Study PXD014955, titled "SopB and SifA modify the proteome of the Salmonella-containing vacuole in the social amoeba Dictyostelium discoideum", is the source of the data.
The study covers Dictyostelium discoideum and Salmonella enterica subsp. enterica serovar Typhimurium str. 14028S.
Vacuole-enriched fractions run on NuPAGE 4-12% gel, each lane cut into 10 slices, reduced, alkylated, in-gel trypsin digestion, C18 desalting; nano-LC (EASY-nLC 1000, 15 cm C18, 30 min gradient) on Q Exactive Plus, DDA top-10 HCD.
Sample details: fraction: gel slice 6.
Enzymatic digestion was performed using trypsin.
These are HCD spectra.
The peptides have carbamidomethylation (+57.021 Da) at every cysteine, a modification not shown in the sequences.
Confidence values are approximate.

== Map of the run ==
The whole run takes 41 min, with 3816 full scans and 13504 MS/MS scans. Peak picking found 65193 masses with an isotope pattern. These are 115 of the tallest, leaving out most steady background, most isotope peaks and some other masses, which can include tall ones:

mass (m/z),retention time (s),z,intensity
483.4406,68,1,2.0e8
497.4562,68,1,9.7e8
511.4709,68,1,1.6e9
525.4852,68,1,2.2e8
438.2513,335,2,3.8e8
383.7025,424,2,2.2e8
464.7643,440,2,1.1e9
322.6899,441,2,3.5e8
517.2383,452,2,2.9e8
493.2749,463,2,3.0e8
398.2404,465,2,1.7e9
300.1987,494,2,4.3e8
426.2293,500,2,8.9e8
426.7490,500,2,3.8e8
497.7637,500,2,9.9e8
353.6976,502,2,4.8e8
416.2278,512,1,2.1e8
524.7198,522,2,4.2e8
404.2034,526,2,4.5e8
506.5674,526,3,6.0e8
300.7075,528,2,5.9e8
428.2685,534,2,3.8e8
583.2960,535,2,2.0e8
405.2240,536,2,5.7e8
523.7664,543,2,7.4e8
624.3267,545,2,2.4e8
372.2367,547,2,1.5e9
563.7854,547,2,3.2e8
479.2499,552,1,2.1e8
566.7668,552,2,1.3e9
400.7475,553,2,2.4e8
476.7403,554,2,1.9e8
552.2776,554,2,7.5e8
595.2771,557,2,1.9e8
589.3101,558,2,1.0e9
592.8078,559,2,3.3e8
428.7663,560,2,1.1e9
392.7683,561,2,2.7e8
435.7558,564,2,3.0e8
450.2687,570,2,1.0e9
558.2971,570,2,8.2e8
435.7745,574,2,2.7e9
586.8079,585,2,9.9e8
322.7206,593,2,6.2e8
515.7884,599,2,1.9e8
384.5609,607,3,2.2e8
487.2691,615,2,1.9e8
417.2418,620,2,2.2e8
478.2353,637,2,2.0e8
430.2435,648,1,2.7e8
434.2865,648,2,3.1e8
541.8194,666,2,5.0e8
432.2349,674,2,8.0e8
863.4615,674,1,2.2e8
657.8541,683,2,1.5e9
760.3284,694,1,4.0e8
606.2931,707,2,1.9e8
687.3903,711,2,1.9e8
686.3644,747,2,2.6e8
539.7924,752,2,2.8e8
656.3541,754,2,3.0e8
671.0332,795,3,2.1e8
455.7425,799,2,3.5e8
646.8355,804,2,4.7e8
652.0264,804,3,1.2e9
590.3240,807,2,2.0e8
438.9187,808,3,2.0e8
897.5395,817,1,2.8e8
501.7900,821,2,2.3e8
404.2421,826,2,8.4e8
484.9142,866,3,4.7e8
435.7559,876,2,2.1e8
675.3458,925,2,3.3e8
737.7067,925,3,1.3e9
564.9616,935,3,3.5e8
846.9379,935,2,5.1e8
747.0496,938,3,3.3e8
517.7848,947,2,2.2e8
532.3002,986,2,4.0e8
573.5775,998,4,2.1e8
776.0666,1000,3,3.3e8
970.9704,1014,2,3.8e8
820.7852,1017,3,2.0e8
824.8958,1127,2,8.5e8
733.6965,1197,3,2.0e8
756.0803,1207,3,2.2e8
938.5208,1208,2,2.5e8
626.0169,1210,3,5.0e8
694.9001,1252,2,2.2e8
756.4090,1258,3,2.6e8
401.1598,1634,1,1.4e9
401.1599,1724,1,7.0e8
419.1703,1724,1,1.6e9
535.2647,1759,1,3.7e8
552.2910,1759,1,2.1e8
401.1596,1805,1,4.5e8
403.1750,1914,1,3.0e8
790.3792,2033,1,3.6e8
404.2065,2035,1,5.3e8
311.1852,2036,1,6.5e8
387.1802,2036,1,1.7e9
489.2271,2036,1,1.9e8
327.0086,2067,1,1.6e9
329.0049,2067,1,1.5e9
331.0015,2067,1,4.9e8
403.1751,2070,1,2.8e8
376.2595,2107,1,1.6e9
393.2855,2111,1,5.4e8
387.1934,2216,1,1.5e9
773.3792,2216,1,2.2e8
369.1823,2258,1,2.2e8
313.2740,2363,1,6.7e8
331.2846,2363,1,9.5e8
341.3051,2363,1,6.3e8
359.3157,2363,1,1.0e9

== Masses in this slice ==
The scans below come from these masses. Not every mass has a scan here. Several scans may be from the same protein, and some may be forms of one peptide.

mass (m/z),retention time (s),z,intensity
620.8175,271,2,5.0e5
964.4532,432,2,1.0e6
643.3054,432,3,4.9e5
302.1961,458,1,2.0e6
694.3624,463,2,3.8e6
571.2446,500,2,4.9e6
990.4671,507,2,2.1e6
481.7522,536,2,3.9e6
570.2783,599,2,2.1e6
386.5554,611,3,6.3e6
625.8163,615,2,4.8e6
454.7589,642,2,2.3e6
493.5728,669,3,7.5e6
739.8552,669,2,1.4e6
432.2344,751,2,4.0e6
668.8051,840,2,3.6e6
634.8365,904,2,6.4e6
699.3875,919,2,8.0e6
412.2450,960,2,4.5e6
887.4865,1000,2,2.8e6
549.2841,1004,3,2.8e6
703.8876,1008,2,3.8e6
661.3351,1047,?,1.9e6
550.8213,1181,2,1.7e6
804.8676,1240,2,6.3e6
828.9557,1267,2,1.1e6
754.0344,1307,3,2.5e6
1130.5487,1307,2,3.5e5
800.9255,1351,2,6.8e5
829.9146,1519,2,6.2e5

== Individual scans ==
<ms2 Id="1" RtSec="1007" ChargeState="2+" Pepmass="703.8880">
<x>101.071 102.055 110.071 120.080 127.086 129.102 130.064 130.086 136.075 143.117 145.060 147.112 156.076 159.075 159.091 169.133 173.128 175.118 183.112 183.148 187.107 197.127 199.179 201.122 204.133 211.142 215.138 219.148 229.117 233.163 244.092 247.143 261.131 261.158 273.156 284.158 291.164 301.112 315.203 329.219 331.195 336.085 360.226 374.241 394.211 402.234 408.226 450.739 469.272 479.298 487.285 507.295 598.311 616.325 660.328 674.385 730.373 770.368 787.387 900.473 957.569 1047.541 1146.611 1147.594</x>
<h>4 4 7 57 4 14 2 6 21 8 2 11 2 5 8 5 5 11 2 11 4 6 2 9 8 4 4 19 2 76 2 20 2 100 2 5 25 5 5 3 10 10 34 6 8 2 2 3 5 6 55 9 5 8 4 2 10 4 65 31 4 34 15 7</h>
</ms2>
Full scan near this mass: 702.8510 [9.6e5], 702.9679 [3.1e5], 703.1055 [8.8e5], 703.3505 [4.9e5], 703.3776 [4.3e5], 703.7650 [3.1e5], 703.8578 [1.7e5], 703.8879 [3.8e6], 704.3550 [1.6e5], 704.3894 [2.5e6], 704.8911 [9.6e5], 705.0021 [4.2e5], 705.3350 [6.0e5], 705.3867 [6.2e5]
First choice: LFVFIGNEPVSGK (high)
From: Vacuolar protein sorting-associated protein 26 (vps26, Q55CA0)
Fragment ions:
m/z 102.055: E immonium
m/z 120.080: F immonium
m/z 129.102: y1-H2O+
m/z 130.086: y1-NH3+
m/z 145.060: int SG
m/z 147.112: y1+
m/z 169.133: int PV-CO
m/z 187.107: y2-NH3+
m/z 197.127: int PV
m/z 204.133: y2+
m/z 219.148: int FV-CO
m/z 233.163: a2+
m/z 244.092: int NE
m/z 247.143: int FV
m/z 261.158: b2+
m/z 273.156: y3-H2O+
m/z 284.158: int PVS
m/z 291.164: y3+
m/z 301.112: int GNE
m/z 360.226: b3+
m/z 394.211: int FVF
m/z 450.739: y9++
m/z 469.272: y5-H2O+
m/z 479.298: a4+
m/z 487.285: y5+
m/z 507.295: b4+
m/z 598.311: y6-H2O+
m/z 616.325: y6+
m/z 730.373: y7+
m/z 770.368: y8-NH3+
m/z 787.387: y8+
m/z 900.473: y9+
m/z 1047.541: y10+
m/z 1146.611: y11+

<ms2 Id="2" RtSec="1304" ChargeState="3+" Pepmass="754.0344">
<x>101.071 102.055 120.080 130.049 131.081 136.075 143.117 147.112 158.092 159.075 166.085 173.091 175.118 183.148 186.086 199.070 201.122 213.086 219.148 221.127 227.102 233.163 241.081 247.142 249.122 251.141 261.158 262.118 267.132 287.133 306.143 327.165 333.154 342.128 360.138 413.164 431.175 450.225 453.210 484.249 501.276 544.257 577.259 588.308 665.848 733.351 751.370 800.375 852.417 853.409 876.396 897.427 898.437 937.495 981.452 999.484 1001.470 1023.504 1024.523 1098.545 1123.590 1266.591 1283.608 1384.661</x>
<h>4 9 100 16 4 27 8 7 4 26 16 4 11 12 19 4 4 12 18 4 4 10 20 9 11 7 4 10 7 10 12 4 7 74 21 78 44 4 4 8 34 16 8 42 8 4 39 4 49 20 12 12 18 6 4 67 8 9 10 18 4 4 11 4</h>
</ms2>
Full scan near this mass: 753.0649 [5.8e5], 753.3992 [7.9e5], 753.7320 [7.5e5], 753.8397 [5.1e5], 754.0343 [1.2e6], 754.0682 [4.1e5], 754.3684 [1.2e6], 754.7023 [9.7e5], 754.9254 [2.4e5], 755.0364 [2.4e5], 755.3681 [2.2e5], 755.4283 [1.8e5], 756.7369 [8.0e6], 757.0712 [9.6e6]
First choice: [Acetyl]-SETAIFNATGQVFTYSPQTR (high)
From: Protein VASP homolog (vasp, Q5TJ65)
Fragment ions:
m/z 101.071: Q immonium
m/z 102.055: a1+
m/z 120.080: F immonium
m/z 130.049: b1+
m/z 131.081: int TG-CO
m/z 136.075: Y immonium
m/z 158.092: y1-NH3+
m/z 159.075: int TG
m/z 173.091: int TA
m/z 175.118: y1+
m/z 186.086: int NA
m/z 219.148: int VF-CO
m/z 221.127: int FT-CO
m/z 233.163: int IF-CO
m/z 241.081: b2-H2O+
m/z 247.142: int VF
m/z 249.122: int FT
m/z 251.141: y4++
m/z 261.158: int IF
m/z 262.118: int FN
m/z 287.133: int NAT
m/z 327.165: int PQT
m/z 333.154: int FNA
m/z 342.128: b3-H2O+
m/z 360.138: b3+
m/z 413.164: b4-H2O+
m/z 431.175: b4+
m/z 484.249: y4-NH3+
m/z 501.276: y4+
m/z 544.257: b5+
m/z 588.308: y5+
m/z 733.351: y6-H2O+
m/z 751.370: y6+
m/z 852.417: y7+
m/z 876.396: b8+
m/z 999.484: y8+
m/z 1098.545: y9+

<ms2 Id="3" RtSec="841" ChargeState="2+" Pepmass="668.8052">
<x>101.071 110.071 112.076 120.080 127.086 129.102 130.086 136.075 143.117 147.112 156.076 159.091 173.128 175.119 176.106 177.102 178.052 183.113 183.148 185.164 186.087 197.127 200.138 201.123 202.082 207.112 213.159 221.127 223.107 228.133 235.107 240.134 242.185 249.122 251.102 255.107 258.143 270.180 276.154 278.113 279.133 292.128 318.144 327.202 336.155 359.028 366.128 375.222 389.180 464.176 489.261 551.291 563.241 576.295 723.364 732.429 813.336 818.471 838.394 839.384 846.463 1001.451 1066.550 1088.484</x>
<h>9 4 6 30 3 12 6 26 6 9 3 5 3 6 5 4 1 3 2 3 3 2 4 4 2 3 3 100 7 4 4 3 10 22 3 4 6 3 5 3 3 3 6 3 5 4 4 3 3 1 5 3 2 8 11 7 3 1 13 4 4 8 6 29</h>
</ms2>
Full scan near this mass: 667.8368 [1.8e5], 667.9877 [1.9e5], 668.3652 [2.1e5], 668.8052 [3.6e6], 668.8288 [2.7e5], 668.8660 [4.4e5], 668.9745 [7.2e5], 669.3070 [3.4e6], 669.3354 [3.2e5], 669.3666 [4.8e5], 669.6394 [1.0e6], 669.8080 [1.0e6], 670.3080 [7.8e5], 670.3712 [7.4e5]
First choice: TFSYDFSNVEK (high)
From: Vacuolar protein sorting-associated protein 26 (vps26, Q55CA0)
Fragment ions:
m/z 120.080: F immonium
m/z 129.102: y1-H2O+
m/z 130.086: y1-NH3+
m/z 136.075: Y immonium
m/z 147.112: y1+
m/z 202.082: int SN
m/z 207.112: int FS-CO
m/z 221.127: a2+
m/z 223.107: int SY-CO
m/z 235.107: int FS
m/z 249.122: b2+
m/z 251.102: int SY
m/z 258.143: y2-H2O+
m/z 276.154: y2+
m/z 318.144: b3-H2O+
m/z 336.155: b3+
m/z 366.128: int SYD
m/z 375.222: y3+
m/z 464.176: int DFSN
m/z 489.261: y4+
m/z 576.295: y5+
m/z 723.364: y6+
m/z 838.394: y7+
m/z 1001.451: y8+
m/z 1088.484: y9+

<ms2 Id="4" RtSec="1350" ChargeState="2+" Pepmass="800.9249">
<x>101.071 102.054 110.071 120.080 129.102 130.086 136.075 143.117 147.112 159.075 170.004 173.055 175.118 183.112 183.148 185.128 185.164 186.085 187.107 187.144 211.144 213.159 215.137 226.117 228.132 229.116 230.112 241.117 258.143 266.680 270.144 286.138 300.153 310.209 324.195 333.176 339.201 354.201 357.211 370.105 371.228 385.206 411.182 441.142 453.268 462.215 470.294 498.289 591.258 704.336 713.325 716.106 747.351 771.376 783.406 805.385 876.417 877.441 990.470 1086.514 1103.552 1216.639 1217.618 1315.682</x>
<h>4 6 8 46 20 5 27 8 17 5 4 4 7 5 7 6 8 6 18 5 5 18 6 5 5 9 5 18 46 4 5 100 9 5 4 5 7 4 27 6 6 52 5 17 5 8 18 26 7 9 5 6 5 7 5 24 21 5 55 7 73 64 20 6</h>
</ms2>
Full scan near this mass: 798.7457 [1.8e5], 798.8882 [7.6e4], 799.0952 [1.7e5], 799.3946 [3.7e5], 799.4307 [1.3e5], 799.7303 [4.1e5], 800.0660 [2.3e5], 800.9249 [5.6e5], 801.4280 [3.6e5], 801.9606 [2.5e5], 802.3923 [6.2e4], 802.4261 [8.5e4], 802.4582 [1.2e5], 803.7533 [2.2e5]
First choice: N[Deamidated]GLVLLNATLEEADK (high)
From: ATP citrate synthase (DDB_G0278341, Q54YA2)
Fragment ions:
m/z 102.054: E immonium
m/z 129.102: y1-H2O+
m/z 130.086: y1-NH3+
m/z 147.112: y1+
m/z 173.055: b2+
m/z 185.164: int LV-CO
m/z 186.085: int NA
m/z 187.144: int TL-CO
m/z 213.159: int LV
m/z 215.137: int TL
m/z 228.132: int LN
m/z 258.143: a3+
m/z 286.138: b3+
m/z 333.176: y3+
m/z 357.211: a4+
m/z 385.206: b4+
m/z 462.215: y4+
m/z 470.294: a5+
m/z 498.289: b5+
m/z 591.258: y5+
m/z 704.336: y6+
m/z 805.385: y7+
m/z 876.417: y8+
m/z 990.470: y9+
m/z 1086.514: y10-NH3+
m/z 1103.552: y10+
m/z 1216.639: y11+

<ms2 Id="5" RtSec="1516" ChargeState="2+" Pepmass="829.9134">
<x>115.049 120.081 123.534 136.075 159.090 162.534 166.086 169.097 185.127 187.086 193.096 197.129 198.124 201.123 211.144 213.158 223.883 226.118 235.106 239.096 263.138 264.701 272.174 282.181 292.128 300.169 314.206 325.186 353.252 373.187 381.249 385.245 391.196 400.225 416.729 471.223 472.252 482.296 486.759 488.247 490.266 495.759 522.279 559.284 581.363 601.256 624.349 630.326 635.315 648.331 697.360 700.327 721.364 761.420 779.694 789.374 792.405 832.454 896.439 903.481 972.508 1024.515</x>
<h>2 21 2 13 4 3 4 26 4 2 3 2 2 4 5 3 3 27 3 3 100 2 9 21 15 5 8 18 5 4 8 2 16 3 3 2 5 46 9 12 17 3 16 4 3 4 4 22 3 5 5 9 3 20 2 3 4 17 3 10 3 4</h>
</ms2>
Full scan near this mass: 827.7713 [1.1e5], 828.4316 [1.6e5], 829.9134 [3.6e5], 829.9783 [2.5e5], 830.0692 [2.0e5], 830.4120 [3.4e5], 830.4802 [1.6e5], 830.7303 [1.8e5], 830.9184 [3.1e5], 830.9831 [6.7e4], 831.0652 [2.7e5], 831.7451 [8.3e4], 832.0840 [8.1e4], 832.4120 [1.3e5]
First choice: WLVDGEPVQFPQPF (high)
From: ATP citrate synthase (DDB_G0278341, Q54YA2)
Fragment ions:
m/z 120.081: F immonium
m/z 159.090: W immonium
m/z 166.086: y1+
m/z 263.138: y2+
m/z 272.174: a2+
m/z 300.169: b2+
m/z 325.186: int PVQ
m/z 373.187: y3-H2O+
m/z 391.196: y3+
m/z 471.223: y4-NH3+
m/z 472.252: int PVQF
m/z 488.247: y4+
m/z 635.315: y5+
m/z 697.360: int PVQFPQ
m/z 700.327: b6+
m/z 896.439: b8+

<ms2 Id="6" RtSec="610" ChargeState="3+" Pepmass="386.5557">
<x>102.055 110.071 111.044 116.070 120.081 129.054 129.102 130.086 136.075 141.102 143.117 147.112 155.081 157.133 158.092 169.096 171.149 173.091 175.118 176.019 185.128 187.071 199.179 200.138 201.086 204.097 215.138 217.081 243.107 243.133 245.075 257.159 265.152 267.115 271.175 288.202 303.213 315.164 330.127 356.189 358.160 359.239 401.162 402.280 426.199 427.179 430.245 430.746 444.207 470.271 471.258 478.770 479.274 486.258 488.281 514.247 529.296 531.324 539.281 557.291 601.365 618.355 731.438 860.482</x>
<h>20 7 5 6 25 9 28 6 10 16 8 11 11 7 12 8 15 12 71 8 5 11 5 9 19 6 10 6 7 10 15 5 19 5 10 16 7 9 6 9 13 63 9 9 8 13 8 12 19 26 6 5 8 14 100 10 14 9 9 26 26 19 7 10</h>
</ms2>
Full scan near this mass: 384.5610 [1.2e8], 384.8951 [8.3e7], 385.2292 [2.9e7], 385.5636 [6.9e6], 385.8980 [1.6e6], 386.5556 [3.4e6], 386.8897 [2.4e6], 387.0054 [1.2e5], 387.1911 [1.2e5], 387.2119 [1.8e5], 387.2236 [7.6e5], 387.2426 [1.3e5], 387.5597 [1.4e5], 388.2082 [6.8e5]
First choice: AKDEILEAIR (high)
From: Protein VASP homolog (vasp, Q5TJ65)
Fragment ions:
m/z 102.055: E immonium
m/z 157.133: int AI-CO
m/z 158.092: y1-NH3+
m/z 173.091: int EA-CO
m/z 175.118: y1+
m/z 185.128: int AI
m/z 200.138: b2+
m/z 201.086: int EA
m/z 215.138: int EI-CO
m/z 217.081: int DE-CO
m/z 243.133: int EI
m/z 245.075: int DE
m/z 271.175: y2-NH3+
m/z 288.202: y2+
m/z 315.164: b3+
m/z 358.160: int DEI
m/z 359.239: y3+
m/z 426.199: b4-H2O+
m/z 427.179: b4-NH3+
m/z 444.207: b4+
m/z 470.271: y4-H2O+
m/z 471.258: y4-NH3+
m/z 486.258: int KDEI
m/z 488.281: y4+
m/z 529.296: a5+
m/z 539.281: b5-H2O+
m/z 557.291: b5+
m/z 601.365: y5+

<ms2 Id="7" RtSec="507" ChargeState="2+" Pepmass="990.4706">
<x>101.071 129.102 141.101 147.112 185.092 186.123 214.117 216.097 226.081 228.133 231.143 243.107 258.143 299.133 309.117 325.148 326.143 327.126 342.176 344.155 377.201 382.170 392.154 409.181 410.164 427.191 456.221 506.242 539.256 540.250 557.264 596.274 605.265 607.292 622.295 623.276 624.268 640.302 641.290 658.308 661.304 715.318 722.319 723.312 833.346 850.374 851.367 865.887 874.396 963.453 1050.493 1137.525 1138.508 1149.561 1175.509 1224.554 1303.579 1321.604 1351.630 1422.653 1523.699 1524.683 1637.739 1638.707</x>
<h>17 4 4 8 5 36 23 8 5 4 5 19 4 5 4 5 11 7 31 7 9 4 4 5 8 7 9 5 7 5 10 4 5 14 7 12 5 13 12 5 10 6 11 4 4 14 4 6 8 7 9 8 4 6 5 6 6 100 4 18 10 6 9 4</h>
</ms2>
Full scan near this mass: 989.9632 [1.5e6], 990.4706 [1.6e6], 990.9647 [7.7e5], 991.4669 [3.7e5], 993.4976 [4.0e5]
First choice: NVQNTTPSSSIQDTETEK at M+1 (fairly high)
From: Major sperm protein domain-containing protein (DDB_G0278773, Q54XS7)
Fragment ions:
m/z 101.071: Q immonium
m/z 129.102: y1-H2O+
m/z 147.112: y1+
m/z 185.092: int PS
m/z 186.123: a2+
m/z 214.117: b2+
m/z 216.097: int NT
m/z 228.133: int VQ
m/z 243.107: int QN
m/z 258.143: y2-H2O+
m/z 325.148: b3-NH3+
m/z 326.143: int QNT-H2O
m/z 342.176: b3+
m/z 344.155: int QNT
m/z 377.201: y3+
m/z 456.221: b4+
m/z 506.242: y4+
m/z 539.256: b5-H2O+
m/z 557.264: b5+
m/z 607.292: y5+
m/z 640.302: b6-H2O+
m/z 641.290: b6-NH3+
m/z 658.308: b6+
m/z 661.304: y12++
m/z 722.319: y6+
m/z 833.346: y7-NH3+
m/z 850.374: y7+
m/z 874.396: y16-H2O++
m/z 963.453: y8+
m/z 1050.493: y9+
m/z 1137.525: y10+
m/z 1224.554: y11+
m/z 1303.579: y12-H2O+
m/z 1321.604: y12+
m/z 1422.653: y13+
m/z 1523.699: y14+
m/z 1637.739: y15+

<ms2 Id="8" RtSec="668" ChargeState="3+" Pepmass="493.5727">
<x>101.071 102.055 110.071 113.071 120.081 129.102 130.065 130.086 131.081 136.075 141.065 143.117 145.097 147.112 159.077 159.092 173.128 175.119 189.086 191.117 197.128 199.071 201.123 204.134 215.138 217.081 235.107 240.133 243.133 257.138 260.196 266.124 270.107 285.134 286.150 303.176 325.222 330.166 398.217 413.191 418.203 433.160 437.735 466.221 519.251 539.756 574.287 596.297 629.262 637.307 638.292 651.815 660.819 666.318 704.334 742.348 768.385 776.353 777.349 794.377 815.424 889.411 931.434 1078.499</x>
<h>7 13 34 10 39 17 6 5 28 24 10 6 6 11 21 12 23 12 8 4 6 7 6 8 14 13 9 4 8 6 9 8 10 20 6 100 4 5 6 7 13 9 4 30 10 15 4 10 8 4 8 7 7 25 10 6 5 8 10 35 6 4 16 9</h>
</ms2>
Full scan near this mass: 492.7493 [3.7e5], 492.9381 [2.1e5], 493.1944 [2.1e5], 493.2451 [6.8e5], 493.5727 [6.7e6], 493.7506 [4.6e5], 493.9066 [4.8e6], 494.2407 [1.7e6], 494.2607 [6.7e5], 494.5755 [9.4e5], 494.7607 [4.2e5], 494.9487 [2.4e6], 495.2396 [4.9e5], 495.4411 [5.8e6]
First choice: ASEIFHQFTDQR (high)
From: Protein VASP homolog (vasp, Q5TJ65)
Fragment ions:
m/z 101.071: Q immonium
m/z 102.055: E immonium
m/z 110.071: H immonium
m/z 120.081: F immonium
m/z 131.081: a2+
m/z 141.065: b2-H2O+
m/z 159.077: b2+
m/z 175.119: y1+
m/z 189.086: int SE-CO
m/z 199.071: int SE-H2O
m/z 215.138: int EI-CO
m/z 217.081: int SE
m/z 243.133: int EI
m/z 257.138: int FH-CO
m/z 266.124: int HQ
m/z 270.107: b3-H2O+
m/z 285.134: int FH
m/z 286.150: y2-NH3+
m/z 303.176: y2+
m/z 330.166: int SEI
m/z 398.217: int IFH
m/z 413.191: int FHQ
m/z 418.203: y3+
m/z 466.221: y7++
m/z 519.251: y4+
m/z 539.756: y8++
m/z 596.297: y9++
m/z 651.815: y10-H2O++
m/z 660.819: y10++
m/z 666.318: y5+
m/z 704.334: y11++
m/z 777.349: y6-NH3+
m/z 794.377: y6+
m/z 931.434: y7+
m/z 1078.499: y8+

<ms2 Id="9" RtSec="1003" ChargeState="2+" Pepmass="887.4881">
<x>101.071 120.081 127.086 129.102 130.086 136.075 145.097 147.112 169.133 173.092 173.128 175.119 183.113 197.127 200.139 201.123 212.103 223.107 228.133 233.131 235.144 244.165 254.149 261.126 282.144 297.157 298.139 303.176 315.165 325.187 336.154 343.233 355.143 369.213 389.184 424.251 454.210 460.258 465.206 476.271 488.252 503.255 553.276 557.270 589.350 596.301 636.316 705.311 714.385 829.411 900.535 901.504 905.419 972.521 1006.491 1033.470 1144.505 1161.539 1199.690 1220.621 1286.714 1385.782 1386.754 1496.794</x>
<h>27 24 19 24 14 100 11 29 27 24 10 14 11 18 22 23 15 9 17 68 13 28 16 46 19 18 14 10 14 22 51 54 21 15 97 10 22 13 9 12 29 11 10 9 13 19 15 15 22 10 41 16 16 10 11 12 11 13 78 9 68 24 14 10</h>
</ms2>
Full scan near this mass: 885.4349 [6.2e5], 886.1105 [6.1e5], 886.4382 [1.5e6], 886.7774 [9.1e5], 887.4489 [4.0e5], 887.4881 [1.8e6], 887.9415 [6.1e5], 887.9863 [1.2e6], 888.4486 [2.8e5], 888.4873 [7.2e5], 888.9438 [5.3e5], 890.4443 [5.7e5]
First choice: M[Oxidation]IQVSPTTPTLIELSK (high)
From: ATP citrate synthase (DDB_G0278341, Q54YA2)
Fragment ions:
m/z 101.071: Q immonium
m/z 129.102: y1-H2O+
m/z 130.086: y1-NH3+
m/z 147.112: y1+
m/z 197.127: b2-CH4SO+
m/z 233.131: a2+
m/z 261.126: b2+
m/z 297.157: int QVS-H2O
m/z 315.165: int QVS
m/z 325.187: b3-CH4SO+
m/z 389.184: b3+
m/z 424.251: b4-CH4SO+
m/z 460.258: a4+
m/z 476.271: y4+
m/z 488.252: b4+
m/z 557.270: b5-H2O+
m/z 589.350: y5+
m/z 900.535: y8+
m/z 1199.690: y11+
m/z 1286.714: y12+
m/z 1385.782: y13+

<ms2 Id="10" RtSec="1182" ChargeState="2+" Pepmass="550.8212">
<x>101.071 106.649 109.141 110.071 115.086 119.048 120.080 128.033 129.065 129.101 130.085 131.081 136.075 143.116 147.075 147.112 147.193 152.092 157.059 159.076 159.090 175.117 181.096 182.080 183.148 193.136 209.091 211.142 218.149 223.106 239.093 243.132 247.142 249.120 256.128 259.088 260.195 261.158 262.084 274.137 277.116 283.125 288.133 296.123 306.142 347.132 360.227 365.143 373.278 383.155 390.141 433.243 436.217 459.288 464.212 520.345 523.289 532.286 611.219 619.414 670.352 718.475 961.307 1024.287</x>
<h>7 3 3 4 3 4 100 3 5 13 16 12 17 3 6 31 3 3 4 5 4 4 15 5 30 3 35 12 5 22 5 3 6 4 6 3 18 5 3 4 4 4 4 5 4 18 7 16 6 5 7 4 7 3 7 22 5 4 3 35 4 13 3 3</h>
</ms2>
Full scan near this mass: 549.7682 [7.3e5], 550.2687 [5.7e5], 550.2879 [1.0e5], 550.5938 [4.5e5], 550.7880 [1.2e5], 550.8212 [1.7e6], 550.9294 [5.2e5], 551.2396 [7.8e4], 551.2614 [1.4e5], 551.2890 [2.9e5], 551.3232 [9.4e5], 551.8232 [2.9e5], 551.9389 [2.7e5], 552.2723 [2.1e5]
First choice: [Gln->pyro-Glu]-QPSSVVFIIK (high)
From: phosphoenolpyruvate carboxykinase (ATP) (DDB_G0290857, Q54FH4)
Fragment ions:
m/z 101.071: Q immonium
m/z 120.080: F immonium
m/z 129.101: y1-H2O+
m/z 130.085: y1-NH3+
m/z 147.112: y1+
m/z 181.096: a2+
m/z 209.091: b2+
m/z 247.142: int VF
m/z 256.128: int SSV-H2O
m/z 260.195: y2+
m/z 261.158: int FI
m/z 274.137: int SSV
m/z 296.123: b3+
m/z 360.227: int VFI
m/z 365.143: b4-H2O+
m/z 373.278: y3+
m/z 383.155: b4+
m/z 433.243: int SVVF
m/z 464.212: b5-H2O+
m/z 520.345: y4+
m/z 619.414: y5+
m/z 718.475: y6+

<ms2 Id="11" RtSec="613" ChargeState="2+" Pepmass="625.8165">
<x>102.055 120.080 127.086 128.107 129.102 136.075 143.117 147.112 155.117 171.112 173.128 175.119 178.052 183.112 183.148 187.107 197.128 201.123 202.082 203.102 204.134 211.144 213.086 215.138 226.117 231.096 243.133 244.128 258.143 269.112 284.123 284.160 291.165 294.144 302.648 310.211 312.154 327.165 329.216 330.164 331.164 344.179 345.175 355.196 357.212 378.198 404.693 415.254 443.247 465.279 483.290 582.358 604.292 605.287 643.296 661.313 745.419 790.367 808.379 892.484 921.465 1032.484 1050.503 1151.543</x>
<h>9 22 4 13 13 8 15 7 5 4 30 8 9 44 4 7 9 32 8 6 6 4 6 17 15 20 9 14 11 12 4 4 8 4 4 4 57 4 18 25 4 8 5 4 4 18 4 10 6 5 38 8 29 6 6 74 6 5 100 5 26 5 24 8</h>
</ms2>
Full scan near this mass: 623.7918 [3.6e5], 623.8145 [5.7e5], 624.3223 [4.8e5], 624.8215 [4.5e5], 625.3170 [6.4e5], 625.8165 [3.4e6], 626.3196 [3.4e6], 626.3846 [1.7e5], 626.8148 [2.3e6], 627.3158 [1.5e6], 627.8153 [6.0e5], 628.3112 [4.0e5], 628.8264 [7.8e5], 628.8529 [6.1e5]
First choice: VTEIFGPESSGK (high)
From: Mitochondrial DNA repair protein recA homolog (recA, Q75JL2)
Fragment ions:
m/z 102.055: E immonium
m/z 120.080: F immonium
m/z 129.102: y1-H2O+
m/z 147.112: y1+
m/z 173.128: a2+
m/z 183.112: b2-H2O+
m/z 187.107: y2-NH3+
m/z 201.123: b2+
m/z 203.102: int TE-CO
m/z 204.134: y2+
m/z 213.086: int TE-H2O
m/z 215.138: int EI-CO
m/z 231.096: int TE
m/z 243.133: int EI
m/z 284.123: int GPE
m/z 291.165: y3+
m/z 302.648: y6++
m/z 312.154: b3-H2O+
m/z 330.164: b3+
m/z 331.164: y7++
m/z 344.179: int TEI
m/z 378.198: y4+
m/z 404.693: y8++
m/z 415.254: a4+
m/z 443.247: b4+
m/z 604.292: y6+
m/z 643.296: y7-H2O+
m/z 661.313: y7+
m/z 790.367: y8-H2O+
m/z 808.379: y8+
m/z 921.465: y9+
m/z 1032.484: y10-H2O+
m/z 1050.503: y10+
m/z 1151.543: y11+

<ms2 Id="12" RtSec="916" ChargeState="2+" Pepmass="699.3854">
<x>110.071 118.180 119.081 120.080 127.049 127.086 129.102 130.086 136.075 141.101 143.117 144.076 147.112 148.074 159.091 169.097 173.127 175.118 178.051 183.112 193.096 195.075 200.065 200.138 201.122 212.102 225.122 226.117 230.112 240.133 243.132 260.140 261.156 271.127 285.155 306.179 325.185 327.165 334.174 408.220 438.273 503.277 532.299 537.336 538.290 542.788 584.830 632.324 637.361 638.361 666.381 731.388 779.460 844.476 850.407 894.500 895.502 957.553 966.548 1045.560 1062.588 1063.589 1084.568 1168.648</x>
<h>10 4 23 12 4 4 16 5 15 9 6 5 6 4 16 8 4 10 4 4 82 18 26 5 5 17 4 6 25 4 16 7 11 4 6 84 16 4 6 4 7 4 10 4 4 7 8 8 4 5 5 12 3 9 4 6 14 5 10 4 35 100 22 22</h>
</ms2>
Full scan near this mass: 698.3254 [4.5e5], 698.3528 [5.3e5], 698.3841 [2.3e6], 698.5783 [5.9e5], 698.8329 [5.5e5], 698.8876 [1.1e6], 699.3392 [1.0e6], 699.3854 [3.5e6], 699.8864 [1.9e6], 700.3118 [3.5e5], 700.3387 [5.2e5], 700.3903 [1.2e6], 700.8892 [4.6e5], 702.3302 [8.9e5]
First choice: TQPNLLVEIENK (high)
From: Mitochondrial DNA repair protein recA homolog (recA, Q75JL2)
Fragment ions:
m/z 129.102: y1-H2O+
m/z 130.086: y1-NH3+
m/z 147.112: y1+
m/z 212.102: b2-H2O+
m/z 230.112: b2+
m/z 261.156: y2+
m/z 327.165: b3+
m/z 503.277: y4+
m/z 584.830: y10++
m/z 632.324: y5+
m/z 731.388: y6+
m/z 844.476: y7+
m/z 957.553: y8+
m/z 1168.648: y10+

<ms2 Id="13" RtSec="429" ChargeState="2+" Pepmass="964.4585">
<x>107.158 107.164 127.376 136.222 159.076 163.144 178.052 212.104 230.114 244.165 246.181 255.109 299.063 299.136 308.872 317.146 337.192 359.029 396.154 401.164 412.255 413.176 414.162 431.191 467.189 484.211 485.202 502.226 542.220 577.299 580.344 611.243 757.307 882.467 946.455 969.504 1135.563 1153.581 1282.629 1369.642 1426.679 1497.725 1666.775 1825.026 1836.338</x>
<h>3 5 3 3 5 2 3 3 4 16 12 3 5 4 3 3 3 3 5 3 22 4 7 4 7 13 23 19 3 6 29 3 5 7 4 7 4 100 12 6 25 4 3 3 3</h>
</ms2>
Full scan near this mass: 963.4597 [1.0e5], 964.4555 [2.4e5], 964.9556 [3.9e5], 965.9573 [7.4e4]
First choice: SAASNAGSEPSSGGSTPAPAPK (fairly high)
From: Protein VASP homolog (vasp, Q5TJ65)
Fragment ions:
m/z 159.076: b2+
m/z 212.104: b3-H2O+
m/z 230.114: b3+
m/z 244.165: y2+
m/z 299.136: b4-H2O+
m/z 317.146: b4+
m/z 401.164: int SEPS
m/z 412.255: y4+
m/z 413.176: b5-H2O+
m/z 414.162: b5-NH3+
m/z 431.191: b5+
m/z 484.211: b6-H2O+
m/z 485.202: b6-NH3+
m/z 502.226: b6+
m/z 542.220: b7-NH3+
m/z 577.299: y13++
m/z 580.344: y6+
m/z 757.307: b9-H2O+
m/z 882.467: y10+
m/z 969.504: y11+
m/z 1135.563: y13-H2O+
m/z 1153.581: y13+
m/z 1282.629: y14+
m/z 1369.642: y15+
m/z 1426.679: y16+
m/z 1497.725: y17+

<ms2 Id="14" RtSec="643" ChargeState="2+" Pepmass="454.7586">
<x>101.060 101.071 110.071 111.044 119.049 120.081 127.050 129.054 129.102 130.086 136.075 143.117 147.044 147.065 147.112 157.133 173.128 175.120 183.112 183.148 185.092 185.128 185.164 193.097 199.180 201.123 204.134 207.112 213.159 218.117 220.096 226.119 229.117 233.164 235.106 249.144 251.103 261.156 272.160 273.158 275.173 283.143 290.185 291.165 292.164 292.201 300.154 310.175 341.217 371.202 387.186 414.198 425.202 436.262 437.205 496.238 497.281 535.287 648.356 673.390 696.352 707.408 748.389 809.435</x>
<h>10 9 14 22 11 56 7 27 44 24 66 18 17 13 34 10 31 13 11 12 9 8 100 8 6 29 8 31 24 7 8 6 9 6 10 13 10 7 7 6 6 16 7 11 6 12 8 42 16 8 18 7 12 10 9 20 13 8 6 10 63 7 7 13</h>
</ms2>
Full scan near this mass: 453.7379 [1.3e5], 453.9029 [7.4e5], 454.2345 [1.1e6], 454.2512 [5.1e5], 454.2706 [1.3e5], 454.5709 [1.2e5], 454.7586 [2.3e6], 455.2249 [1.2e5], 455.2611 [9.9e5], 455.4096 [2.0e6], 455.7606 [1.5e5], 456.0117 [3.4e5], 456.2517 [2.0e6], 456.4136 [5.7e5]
First choice: VISIADYK (fairly high)
From: phosphoenolpyruvate carboxykinase (ATP) (DDB_G0290857, Q54FH4)
Fragment ions:
m/z 129.102: y1-H2O+
m/z 130.086: y1-NH3+
m/z 136.075: Y immonium
m/z 147.112: y1+
m/z 185.164: a2+
m/z 213.159: b2+
m/z 272.160: int SIA
m/z 292.164: y2-H2O+
m/z 300.154: int IAD
m/z 310.175: y2+
m/z 387.186: int SIAD
m/z 425.202: y3+
m/z 496.238: y4+
m/z 696.352: y6+
m/z 809.435: y7+

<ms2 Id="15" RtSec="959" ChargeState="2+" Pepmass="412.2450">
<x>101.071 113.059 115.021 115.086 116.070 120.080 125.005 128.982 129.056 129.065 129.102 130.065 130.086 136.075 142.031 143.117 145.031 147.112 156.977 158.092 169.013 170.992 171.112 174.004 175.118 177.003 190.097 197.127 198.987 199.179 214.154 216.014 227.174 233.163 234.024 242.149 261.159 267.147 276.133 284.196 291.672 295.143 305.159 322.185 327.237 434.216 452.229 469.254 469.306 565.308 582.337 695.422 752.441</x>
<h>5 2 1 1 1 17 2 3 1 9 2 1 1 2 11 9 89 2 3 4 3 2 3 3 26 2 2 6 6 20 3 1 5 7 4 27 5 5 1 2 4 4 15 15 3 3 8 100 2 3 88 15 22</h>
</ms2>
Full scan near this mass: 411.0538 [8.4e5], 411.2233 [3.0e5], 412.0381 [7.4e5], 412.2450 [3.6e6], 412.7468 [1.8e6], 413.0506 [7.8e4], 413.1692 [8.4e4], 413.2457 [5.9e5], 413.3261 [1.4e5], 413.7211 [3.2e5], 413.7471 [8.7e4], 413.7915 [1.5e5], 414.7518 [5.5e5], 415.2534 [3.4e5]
First choice: AGLIFFR (high)
From: Serine hydroxymethyltransferase 2 (shmt2, Q54EW1)
Fragment ions:
m/z 101.071: a2+
m/z 120.080: F immonium
m/z 129.065: b2+
m/z 143.117: int GL-CO
m/z 158.092: y1-NH3+
m/z 171.112: int GL
m/z 175.118: y1+
m/z 199.179: int LI-CO
m/z 214.154: a3+
m/z 227.174: int LI
m/z 233.163: int IF-CO
m/z 242.149: b3+
m/z 261.159: int IF
m/z 267.147: int FF-CO
m/z 284.196: int GLI
m/z 291.672: y4++
m/z 295.143: int FF
m/z 305.159: y2-NH3+
m/z 322.185: y2+
m/z 452.229: y3-NH3+
m/z 469.254: y3+
m/z 565.308: y4-NH3+
m/z 582.337: y4+
m/z 695.422: y5+
m/z 752.441: y6+

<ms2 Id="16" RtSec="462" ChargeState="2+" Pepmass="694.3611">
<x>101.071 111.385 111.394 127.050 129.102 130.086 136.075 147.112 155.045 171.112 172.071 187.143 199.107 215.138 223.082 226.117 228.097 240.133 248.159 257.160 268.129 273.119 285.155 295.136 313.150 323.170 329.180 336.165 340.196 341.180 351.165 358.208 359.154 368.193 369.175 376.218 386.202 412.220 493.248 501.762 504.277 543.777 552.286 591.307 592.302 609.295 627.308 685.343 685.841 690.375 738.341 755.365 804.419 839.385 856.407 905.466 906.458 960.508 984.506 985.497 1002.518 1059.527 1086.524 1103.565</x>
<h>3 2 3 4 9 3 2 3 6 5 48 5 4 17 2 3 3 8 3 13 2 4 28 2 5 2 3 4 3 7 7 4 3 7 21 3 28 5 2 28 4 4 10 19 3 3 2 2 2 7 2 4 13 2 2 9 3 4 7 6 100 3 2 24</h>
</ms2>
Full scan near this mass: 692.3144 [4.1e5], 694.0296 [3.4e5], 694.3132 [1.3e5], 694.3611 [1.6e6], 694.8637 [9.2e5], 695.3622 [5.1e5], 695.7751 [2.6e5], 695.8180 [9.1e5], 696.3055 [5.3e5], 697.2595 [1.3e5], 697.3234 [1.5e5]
First choice: GNITPTNVSQQTK (high)
From: Major sperm protein domain-containing protein (DDB_G0278773, Q54XS7)
Fragment ions:
m/z 101.071: Q immonium
m/z 129.102: y1-H2O+
m/z 130.086: y1-NH3+
m/z 147.112: y1+
m/z 155.045: b2-NH3+
m/z 171.112: int TP-CO
m/z 172.071: b2+
m/z 187.143: int IT-CO
m/z 199.107: int TP
m/z 215.138: int IT
m/z 248.159: y2+
m/z 257.160: a3+
m/z 268.129: b3-NH3+
m/z 285.155: b3+
m/z 295.136: int PTN-H2O
m/z 313.150: int PTN
m/z 329.180: int NIT
m/z 358.208: y3-H2O+
m/z 368.193: b4-H2O+
m/z 369.175: b4-NH3+
m/z 376.218: y3+
m/z 386.202: b4+
m/z 412.220: int PTNV
m/z 493.248: y9-NH3++
m/z 501.762: y9++
m/z 504.277: y4+
m/z 543.777: y10-NH3++
m/z 552.286: y10++
m/z 591.307: y5+
m/z 627.308: int PTNVSQ
m/z 685.841: precursor-NH3++
m/z 690.375: y6+
m/z 804.419: y7+
m/z 905.466: y8+
m/z 984.506: y9-H2O+
m/z 985.497: y9-NH3+
m/z 1002.518: y9+
m/z 1103.565: y10+

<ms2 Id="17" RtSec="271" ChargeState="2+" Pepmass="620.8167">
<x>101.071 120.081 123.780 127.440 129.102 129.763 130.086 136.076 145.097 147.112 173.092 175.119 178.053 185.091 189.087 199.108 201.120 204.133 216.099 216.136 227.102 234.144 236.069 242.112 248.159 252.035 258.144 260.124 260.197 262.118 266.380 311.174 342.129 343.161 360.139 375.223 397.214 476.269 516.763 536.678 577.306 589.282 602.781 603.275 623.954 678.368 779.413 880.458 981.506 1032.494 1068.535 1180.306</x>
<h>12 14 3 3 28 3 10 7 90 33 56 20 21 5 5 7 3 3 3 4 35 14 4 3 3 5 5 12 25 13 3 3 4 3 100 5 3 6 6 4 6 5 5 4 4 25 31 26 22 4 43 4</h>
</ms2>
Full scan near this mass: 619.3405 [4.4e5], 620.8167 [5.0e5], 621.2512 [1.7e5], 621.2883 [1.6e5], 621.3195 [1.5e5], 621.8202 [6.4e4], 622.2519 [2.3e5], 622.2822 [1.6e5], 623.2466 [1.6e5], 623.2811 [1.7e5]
First choice: TASTTTTTTDLK (high)
From: Pentatricopeptide repeat-containing protein (DDB_G0293882, Q54B62)
Fragment ions:
m/z 129.102: y1-H2O+
m/z 130.086: y1-NH3+
m/z 145.097: a2+
m/z 147.112: y1+
m/z 173.092: b2+
m/z 189.087: int ST
m/z 242.112: b3-H2O+
m/z 260.124: b3+
m/z 260.197: y2+
m/z 343.161: b4-H2O+
m/z 375.223: y3+
m/z 476.269: y4+
m/z 678.368: y6+
m/z 779.413: y7+
m/z 880.458: y8+
m/z 981.506: y9+
m/z 1068.535: y10+

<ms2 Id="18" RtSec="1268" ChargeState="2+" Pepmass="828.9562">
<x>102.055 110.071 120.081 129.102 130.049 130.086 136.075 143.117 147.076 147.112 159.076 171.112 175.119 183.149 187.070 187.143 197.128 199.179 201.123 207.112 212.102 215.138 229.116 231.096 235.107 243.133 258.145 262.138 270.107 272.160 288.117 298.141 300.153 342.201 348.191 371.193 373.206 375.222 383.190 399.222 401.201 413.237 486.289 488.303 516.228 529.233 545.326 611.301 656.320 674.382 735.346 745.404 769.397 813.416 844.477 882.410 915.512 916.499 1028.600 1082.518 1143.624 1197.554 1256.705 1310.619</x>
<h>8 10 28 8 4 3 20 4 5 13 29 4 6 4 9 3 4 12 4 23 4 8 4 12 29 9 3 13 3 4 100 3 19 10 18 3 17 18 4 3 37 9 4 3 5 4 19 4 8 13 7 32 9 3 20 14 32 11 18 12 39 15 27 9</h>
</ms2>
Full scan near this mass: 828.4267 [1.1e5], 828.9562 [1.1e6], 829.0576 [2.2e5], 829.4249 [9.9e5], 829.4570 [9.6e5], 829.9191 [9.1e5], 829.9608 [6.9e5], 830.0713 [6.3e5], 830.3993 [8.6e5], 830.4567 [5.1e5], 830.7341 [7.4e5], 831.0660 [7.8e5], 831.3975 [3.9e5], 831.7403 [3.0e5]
First choice: TGEIIDLAVAEGIIDK (high)
From: Mitochondrial DNA repair protein recA homolog (recA, Q75JL2)
Fragment ions:
m/z 102.055: E immonium
m/z 129.102: y1-H2O+
m/z 130.086: y1-NH3+
m/z 143.117: int AV-CO
m/z 147.112: y1+
m/z 159.076: b2+
m/z 171.112: int AV
m/z 187.070: int GE
m/z 201.123: int ID-CO
m/z 215.138: int EI-CO
m/z 229.116: int ID
m/z 243.133: int EI
m/z 262.138: y2+
m/z 270.107: b3-H2O+
m/z 288.117: b3+
m/z 300.153: int GEI
m/z 342.201: int IID
m/z 371.193: int AVAE
m/z 373.206: a4+
m/z 375.222: y3+
m/z 383.190: b4-H2O+
m/z 399.222: int DLAV
m/z 401.201: b4+
m/z 413.237: int GEII
m/z 488.303: y4+
m/z 545.326: y5+
m/z 611.301: b6-H2O+
m/z 745.404: y7+
m/z 844.477: y8+
m/z 915.512: y9+
m/z 1028.600: y10+
m/z 1143.624: y11+
m/z 1256.705: y12+

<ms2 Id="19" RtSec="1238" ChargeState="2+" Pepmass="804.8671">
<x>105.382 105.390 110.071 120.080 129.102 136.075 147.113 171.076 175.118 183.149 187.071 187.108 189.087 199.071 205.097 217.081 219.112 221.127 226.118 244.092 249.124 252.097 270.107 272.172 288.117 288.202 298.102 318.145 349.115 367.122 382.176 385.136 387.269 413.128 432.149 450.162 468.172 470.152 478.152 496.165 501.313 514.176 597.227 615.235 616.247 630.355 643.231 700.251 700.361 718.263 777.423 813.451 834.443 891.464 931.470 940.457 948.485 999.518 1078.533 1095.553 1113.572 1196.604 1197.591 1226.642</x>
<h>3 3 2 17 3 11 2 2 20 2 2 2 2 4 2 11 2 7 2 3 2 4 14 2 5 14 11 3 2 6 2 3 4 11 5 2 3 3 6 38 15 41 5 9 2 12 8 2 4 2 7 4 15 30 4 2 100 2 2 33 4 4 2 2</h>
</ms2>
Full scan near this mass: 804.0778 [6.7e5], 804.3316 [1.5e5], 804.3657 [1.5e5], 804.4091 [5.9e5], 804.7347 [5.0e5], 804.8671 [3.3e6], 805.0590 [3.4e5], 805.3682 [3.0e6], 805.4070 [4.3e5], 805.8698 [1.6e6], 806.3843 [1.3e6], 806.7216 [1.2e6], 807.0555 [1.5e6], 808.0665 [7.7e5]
First choice: [Gln->pyro-Glu]-QDADTFGGGFENVLR (high)
From: Protein VASP homolog (vasp, Q5TJ65)
Fragment ions:
m/z 120.080: F immonium
m/z 175.118: y1+
m/z 187.071: int DA
m/z 189.087: int DT-CO
m/z 199.071: a2+
m/z 205.097: int FG
m/z 217.081: int DT
m/z 221.127: int TF-CO
m/z 244.092: int EN
m/z 249.124: int TF
m/z 270.107: a3+
m/z 288.117: int ADT
m/z 288.202: y2+
m/z 298.102: b3+
m/z 385.136: a4+
m/z 387.269: y3+
m/z 413.128: b4+
m/z 496.165: b5-H2O+
m/z 501.313: y4+
m/z 514.176: b5+
m/z 630.355: y5+
m/z 643.231: b6-H2O+
m/z 700.251: b7-H2O+
m/z 718.263: b7+
m/z 777.423: y6+
m/z 834.443: y7+
m/z 891.464: y8+
m/z 948.485: y9+
m/z 1078.533: y10-NH3+
m/z 1095.553: y10+
m/z 1196.604: y11+

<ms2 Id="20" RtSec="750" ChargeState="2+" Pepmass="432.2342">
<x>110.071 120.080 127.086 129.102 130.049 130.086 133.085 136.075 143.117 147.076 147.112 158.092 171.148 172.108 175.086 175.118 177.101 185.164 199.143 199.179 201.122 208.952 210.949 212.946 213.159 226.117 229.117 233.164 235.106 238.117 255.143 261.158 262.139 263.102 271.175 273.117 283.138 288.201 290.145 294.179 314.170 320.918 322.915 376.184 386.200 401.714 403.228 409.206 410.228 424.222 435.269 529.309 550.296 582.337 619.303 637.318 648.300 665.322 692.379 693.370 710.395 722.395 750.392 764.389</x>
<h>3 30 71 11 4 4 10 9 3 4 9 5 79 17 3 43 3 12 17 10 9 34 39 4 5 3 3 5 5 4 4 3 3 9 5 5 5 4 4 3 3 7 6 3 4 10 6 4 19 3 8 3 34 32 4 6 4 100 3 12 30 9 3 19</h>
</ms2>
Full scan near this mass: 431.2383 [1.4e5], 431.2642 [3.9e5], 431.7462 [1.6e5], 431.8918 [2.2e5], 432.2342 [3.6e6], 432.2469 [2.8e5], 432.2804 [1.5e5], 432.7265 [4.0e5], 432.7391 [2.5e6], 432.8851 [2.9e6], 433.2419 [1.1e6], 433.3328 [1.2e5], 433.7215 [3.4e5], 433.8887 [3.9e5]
First choice: VVDFLDR (high)
From: Serine hydroxymethyltransferase 2 (shmt2, Q54EW1)
Fragment ions:
m/z 120.080: F immonium
m/z 158.092: y1-NH3+
m/z 171.148: a2+
m/z 175.118: y1+
m/z 199.143: b2+
m/z 201.122: int LD-CO
m/z 229.117: int LD
m/z 233.164: int FL-CO
m/z 235.106: int DF-CO
m/z 261.158: int FL
m/z 263.102: int DF
m/z 273.117: y2-NH3+
m/z 290.145: y2+
m/z 314.170: b3+
m/z 376.184: int DFL
m/z 386.200: y3-NH3+
m/z 403.228: y3+
m/z 550.296: y4+
m/z 648.300: y5-NH3+
m/z 665.322: y5+
m/z 764.389: y6+

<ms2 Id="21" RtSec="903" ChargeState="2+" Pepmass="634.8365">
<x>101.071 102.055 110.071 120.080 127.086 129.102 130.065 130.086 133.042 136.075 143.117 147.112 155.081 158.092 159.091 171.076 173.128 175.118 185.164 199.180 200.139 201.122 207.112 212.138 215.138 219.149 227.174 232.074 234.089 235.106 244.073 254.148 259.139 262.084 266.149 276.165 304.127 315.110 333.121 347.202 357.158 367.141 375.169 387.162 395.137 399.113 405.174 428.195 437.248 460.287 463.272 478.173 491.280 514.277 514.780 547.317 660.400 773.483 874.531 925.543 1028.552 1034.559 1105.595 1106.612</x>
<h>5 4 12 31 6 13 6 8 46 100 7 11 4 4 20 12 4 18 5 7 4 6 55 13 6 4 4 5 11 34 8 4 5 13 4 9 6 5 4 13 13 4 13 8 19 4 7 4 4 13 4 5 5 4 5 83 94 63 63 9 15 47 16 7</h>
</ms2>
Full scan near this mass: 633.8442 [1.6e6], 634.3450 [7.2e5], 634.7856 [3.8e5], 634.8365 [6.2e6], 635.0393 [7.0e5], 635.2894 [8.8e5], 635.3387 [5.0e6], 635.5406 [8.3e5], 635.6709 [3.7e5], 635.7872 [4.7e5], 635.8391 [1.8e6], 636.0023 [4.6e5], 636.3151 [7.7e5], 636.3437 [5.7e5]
First choice: YACTLISLATR (high)
From: ATP citrate synthase (DDB_G0278341, Q54YA2)
Fragment ions:
m/z 133.042: C(cam) immonium
m/z 136.075: Y immonium
m/z 158.092: y1-NH3+
m/z 173.128: int IS-CO
m/z 175.118: y1+
m/z 199.180: int LI-CO
m/z 201.122: int IS
m/z 207.112: a2+
m/z 215.138: int TL
m/z 227.174: int LI
m/z 232.074: int AC
m/z 234.089: int CT-CO
m/z 235.106: b2+
m/z 244.073: int CT-H2O
m/z 259.139: y2-NH3+
m/z 262.084: int CT
m/z 276.165: y2+
m/z 315.110: int ACT-H2O
m/z 333.121: int ACT
m/z 347.202: y3+
m/z 357.158: int CTL-H2O
m/z 367.141: a3+
m/z 375.169: int CTL
m/z 395.137: b3+
m/z 460.287: y4+
m/z 478.173: b4-H2O+
m/z 547.317: y5+
m/z 660.400: y6+
m/z 773.483: y7+
m/z 874.531: y8+
m/z 1034.559: y9+
m/z 1105.595: y10+

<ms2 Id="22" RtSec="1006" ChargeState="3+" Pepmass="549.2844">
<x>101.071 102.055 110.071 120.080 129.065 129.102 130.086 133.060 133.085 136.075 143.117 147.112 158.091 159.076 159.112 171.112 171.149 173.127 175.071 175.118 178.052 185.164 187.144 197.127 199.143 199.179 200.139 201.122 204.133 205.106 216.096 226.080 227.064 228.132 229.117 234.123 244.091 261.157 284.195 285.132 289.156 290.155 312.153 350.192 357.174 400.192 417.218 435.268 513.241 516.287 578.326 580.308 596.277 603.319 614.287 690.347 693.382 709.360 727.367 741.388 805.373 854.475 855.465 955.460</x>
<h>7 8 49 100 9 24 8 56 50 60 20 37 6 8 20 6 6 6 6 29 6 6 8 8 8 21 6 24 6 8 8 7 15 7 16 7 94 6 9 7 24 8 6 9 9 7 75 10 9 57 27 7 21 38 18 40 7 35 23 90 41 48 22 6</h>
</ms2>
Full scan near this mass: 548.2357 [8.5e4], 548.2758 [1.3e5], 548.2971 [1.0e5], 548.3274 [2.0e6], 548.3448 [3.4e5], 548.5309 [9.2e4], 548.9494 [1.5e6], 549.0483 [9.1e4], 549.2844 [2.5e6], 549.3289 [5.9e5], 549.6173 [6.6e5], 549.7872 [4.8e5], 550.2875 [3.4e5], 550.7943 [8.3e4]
First choice: FDLHTIIDSSVQNR at M+1 (high)
From: ATP citrate synthase (DDB_G0278341, Q54YA2)
Fragment ions:
m/z 101.071: Q immonium
m/z 110.071: H immonium
m/z 120.080: F immonium
m/z 158.091: y1-NH3+
m/z 175.118: y1+
m/z 289.156: y2+
m/z 400.192: y3-NH3+
m/z 417.218: y3+
m/z 513.241: b4+
m/z 516.287: y4+
m/z 596.277: b5-H2O+
m/z 603.319: y5+
m/z 614.287: b5+
m/z 690.347: y6+
m/z 709.360: b6-H2O+
m/z 727.367: b6+
m/z 805.373: y7+

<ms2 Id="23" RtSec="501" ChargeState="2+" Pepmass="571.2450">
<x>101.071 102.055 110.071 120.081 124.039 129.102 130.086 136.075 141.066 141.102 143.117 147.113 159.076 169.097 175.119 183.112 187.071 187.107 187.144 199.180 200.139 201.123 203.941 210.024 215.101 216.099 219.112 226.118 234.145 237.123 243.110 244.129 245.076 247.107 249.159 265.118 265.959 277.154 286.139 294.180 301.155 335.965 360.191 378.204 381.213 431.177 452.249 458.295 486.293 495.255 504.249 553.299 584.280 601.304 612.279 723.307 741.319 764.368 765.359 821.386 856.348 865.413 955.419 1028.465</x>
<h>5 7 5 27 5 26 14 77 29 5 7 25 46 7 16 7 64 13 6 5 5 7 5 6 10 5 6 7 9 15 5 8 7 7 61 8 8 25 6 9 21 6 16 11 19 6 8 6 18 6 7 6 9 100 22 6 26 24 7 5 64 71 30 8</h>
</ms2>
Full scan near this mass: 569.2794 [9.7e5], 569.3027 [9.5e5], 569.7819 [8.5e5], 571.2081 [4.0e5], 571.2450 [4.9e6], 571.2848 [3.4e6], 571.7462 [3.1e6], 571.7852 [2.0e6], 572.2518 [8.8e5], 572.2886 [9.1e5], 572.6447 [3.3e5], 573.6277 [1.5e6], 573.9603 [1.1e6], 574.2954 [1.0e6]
First choice: GEVDECASFK (high)
From: ATP citrate synthase (DDB_G0278341, Q54YA2)
Fragment ions:
m/z 102.055: E immonium
m/z 120.081: F immonium
m/z 129.102: y1-H2O+
m/z 130.086: y1-NH3+
m/z 147.113: y1+
m/z 159.076: a2+
m/z 187.071: b2+
m/z 277.154: y2-NH3+
m/z 286.139: b3+
m/z 294.180: y2+
m/z 381.213: y3+
m/z 452.249: y4+
m/z 612.279: y5+
m/z 723.307: y6-H2O+
m/z 741.319: y6+
m/z 856.348: y7+
m/z 955.419: y8+

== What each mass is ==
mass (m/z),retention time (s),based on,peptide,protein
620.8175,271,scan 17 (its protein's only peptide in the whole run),TASTTTTTTDLK,Pentatricopeptide repeat-containing protein (Q54B62) (rests on one peptide)
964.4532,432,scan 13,SAASNAGSEPSSGGSTPAPAPK,vasp
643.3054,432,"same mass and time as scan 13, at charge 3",SAASNAGSEPSSGGSTPAPAPK,vasp
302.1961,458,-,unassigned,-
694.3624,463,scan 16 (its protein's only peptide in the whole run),GNITPTNVSQQTK,Major sperm protein domain-containing protein (Q54XS7) (rests on one peptide)
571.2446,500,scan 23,GEVDECASFK,ATP citrate synthase (Q54YA2)
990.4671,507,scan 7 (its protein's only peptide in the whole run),NVQNTTPSSSIQDTETEK at M+1,Major sperm protein domain-containing protein (Q54XS7) (rests on one peptide)
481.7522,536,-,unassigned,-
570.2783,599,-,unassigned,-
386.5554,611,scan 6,AKDEILEAIR,vasp
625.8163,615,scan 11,VTEIFGPESSGK,recA
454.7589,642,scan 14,VISIADYK,phosphoenolpyruvate carboxykinase (ATP) (Q54FH4)
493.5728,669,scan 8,ASEIFHQFTDQR,vasp
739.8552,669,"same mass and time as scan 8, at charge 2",ASEIFHQFTDQR,vasp
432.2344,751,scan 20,VVDFLDR,shmt2
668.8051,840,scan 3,TFSYDFSNVEK,vps26
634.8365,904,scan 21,YACTLISLATR,ATP citrate synthase (Q54YA2)
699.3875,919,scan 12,TQPNLLVEIENK,recA
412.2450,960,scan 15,AGLIFFR,shmt2
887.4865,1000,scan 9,M[Oxidation]IQVSPTTPTLIELSK,ATP citrate synthase (Q54YA2)
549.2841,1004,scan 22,FDLHTIIDSSVQNR at M+1,ATP citrate synthase (Q54YA2)
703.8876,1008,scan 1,LFVFIGNEPVSGK,vps26
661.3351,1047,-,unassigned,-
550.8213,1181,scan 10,[Gln->pyro-Glu]-QPSSVVFIIK,phosphoenolpyruvate carboxykinase (ATP) (Q54FH4)
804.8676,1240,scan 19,[Gln->pyro-Glu]-QDADTFGGGFENVLR,vasp
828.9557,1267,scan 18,TGEIIDLAVAEGIIDK,recA
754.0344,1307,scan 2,[Acetyl]-SETAIFNATGQVFTYSPQTR,vasp
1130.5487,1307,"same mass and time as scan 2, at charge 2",[Acetyl]-SETAIFNATGQVFTYSPQTR,vasp
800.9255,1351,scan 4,N[Deamidated]GLVLLNATLEEADK,ATP citrate synthase (Q54YA2)
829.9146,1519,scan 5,WLVDGEPVQFPQPF,ATP citrate synthase (Q54YA2)

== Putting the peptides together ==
- Scans 1 and 3: 2 peptides of Vacuolar protein sorting-associated protein 26 (vps26, Q55CA0). These scans cover residues 39-51 and 106-116 of its 349 residues.
- Scans 2, 6, 8, 13 and 19: 5 peptides of Protein VASP homolog (vasp, Q5TJ65). These scans cover residues 2-21, 72-83, 94-108, 237-258 and 367-376 of its 380 residues.
- Scans 4, 5, 9, 21, 22 and 23: 6 peptides of ATP citrate synthase (DDB_G0278341, Q54YA2). These scans cover residues 32-47, 73-87, 165-178, 220-229, 234-247 and 324-334 of its 450 residues.
- Scans 7 and 16: 2 peptides of Major sperm protein domain-containing protein (DDB_G0278773, Q54XS7). These scans cover residues 237-254 and 272-284 of its 310 residues.
- Scans 10 and 14: 2 peptides of phosphoenolpyruvate carboxykinase (ATP) (DDB_G0290857, Q54FH4). These scans cover residues 145-152 and 373-382 of its 519 residues.
- Scans 11, 12 and 18: 3 peptides of Mitochondrial DNA repair protein recA homolog (recA, Q75JL2). These scans cover residues 142-153, 352-367 and 393-404 of its 452 residues.
- Scans 15 and 20: 2 peptides of Serine hydroxymethyltransferase 2 (shmt2, Q54EW1). These scans cover residues 271-277 and 426-432 of its 481 residues.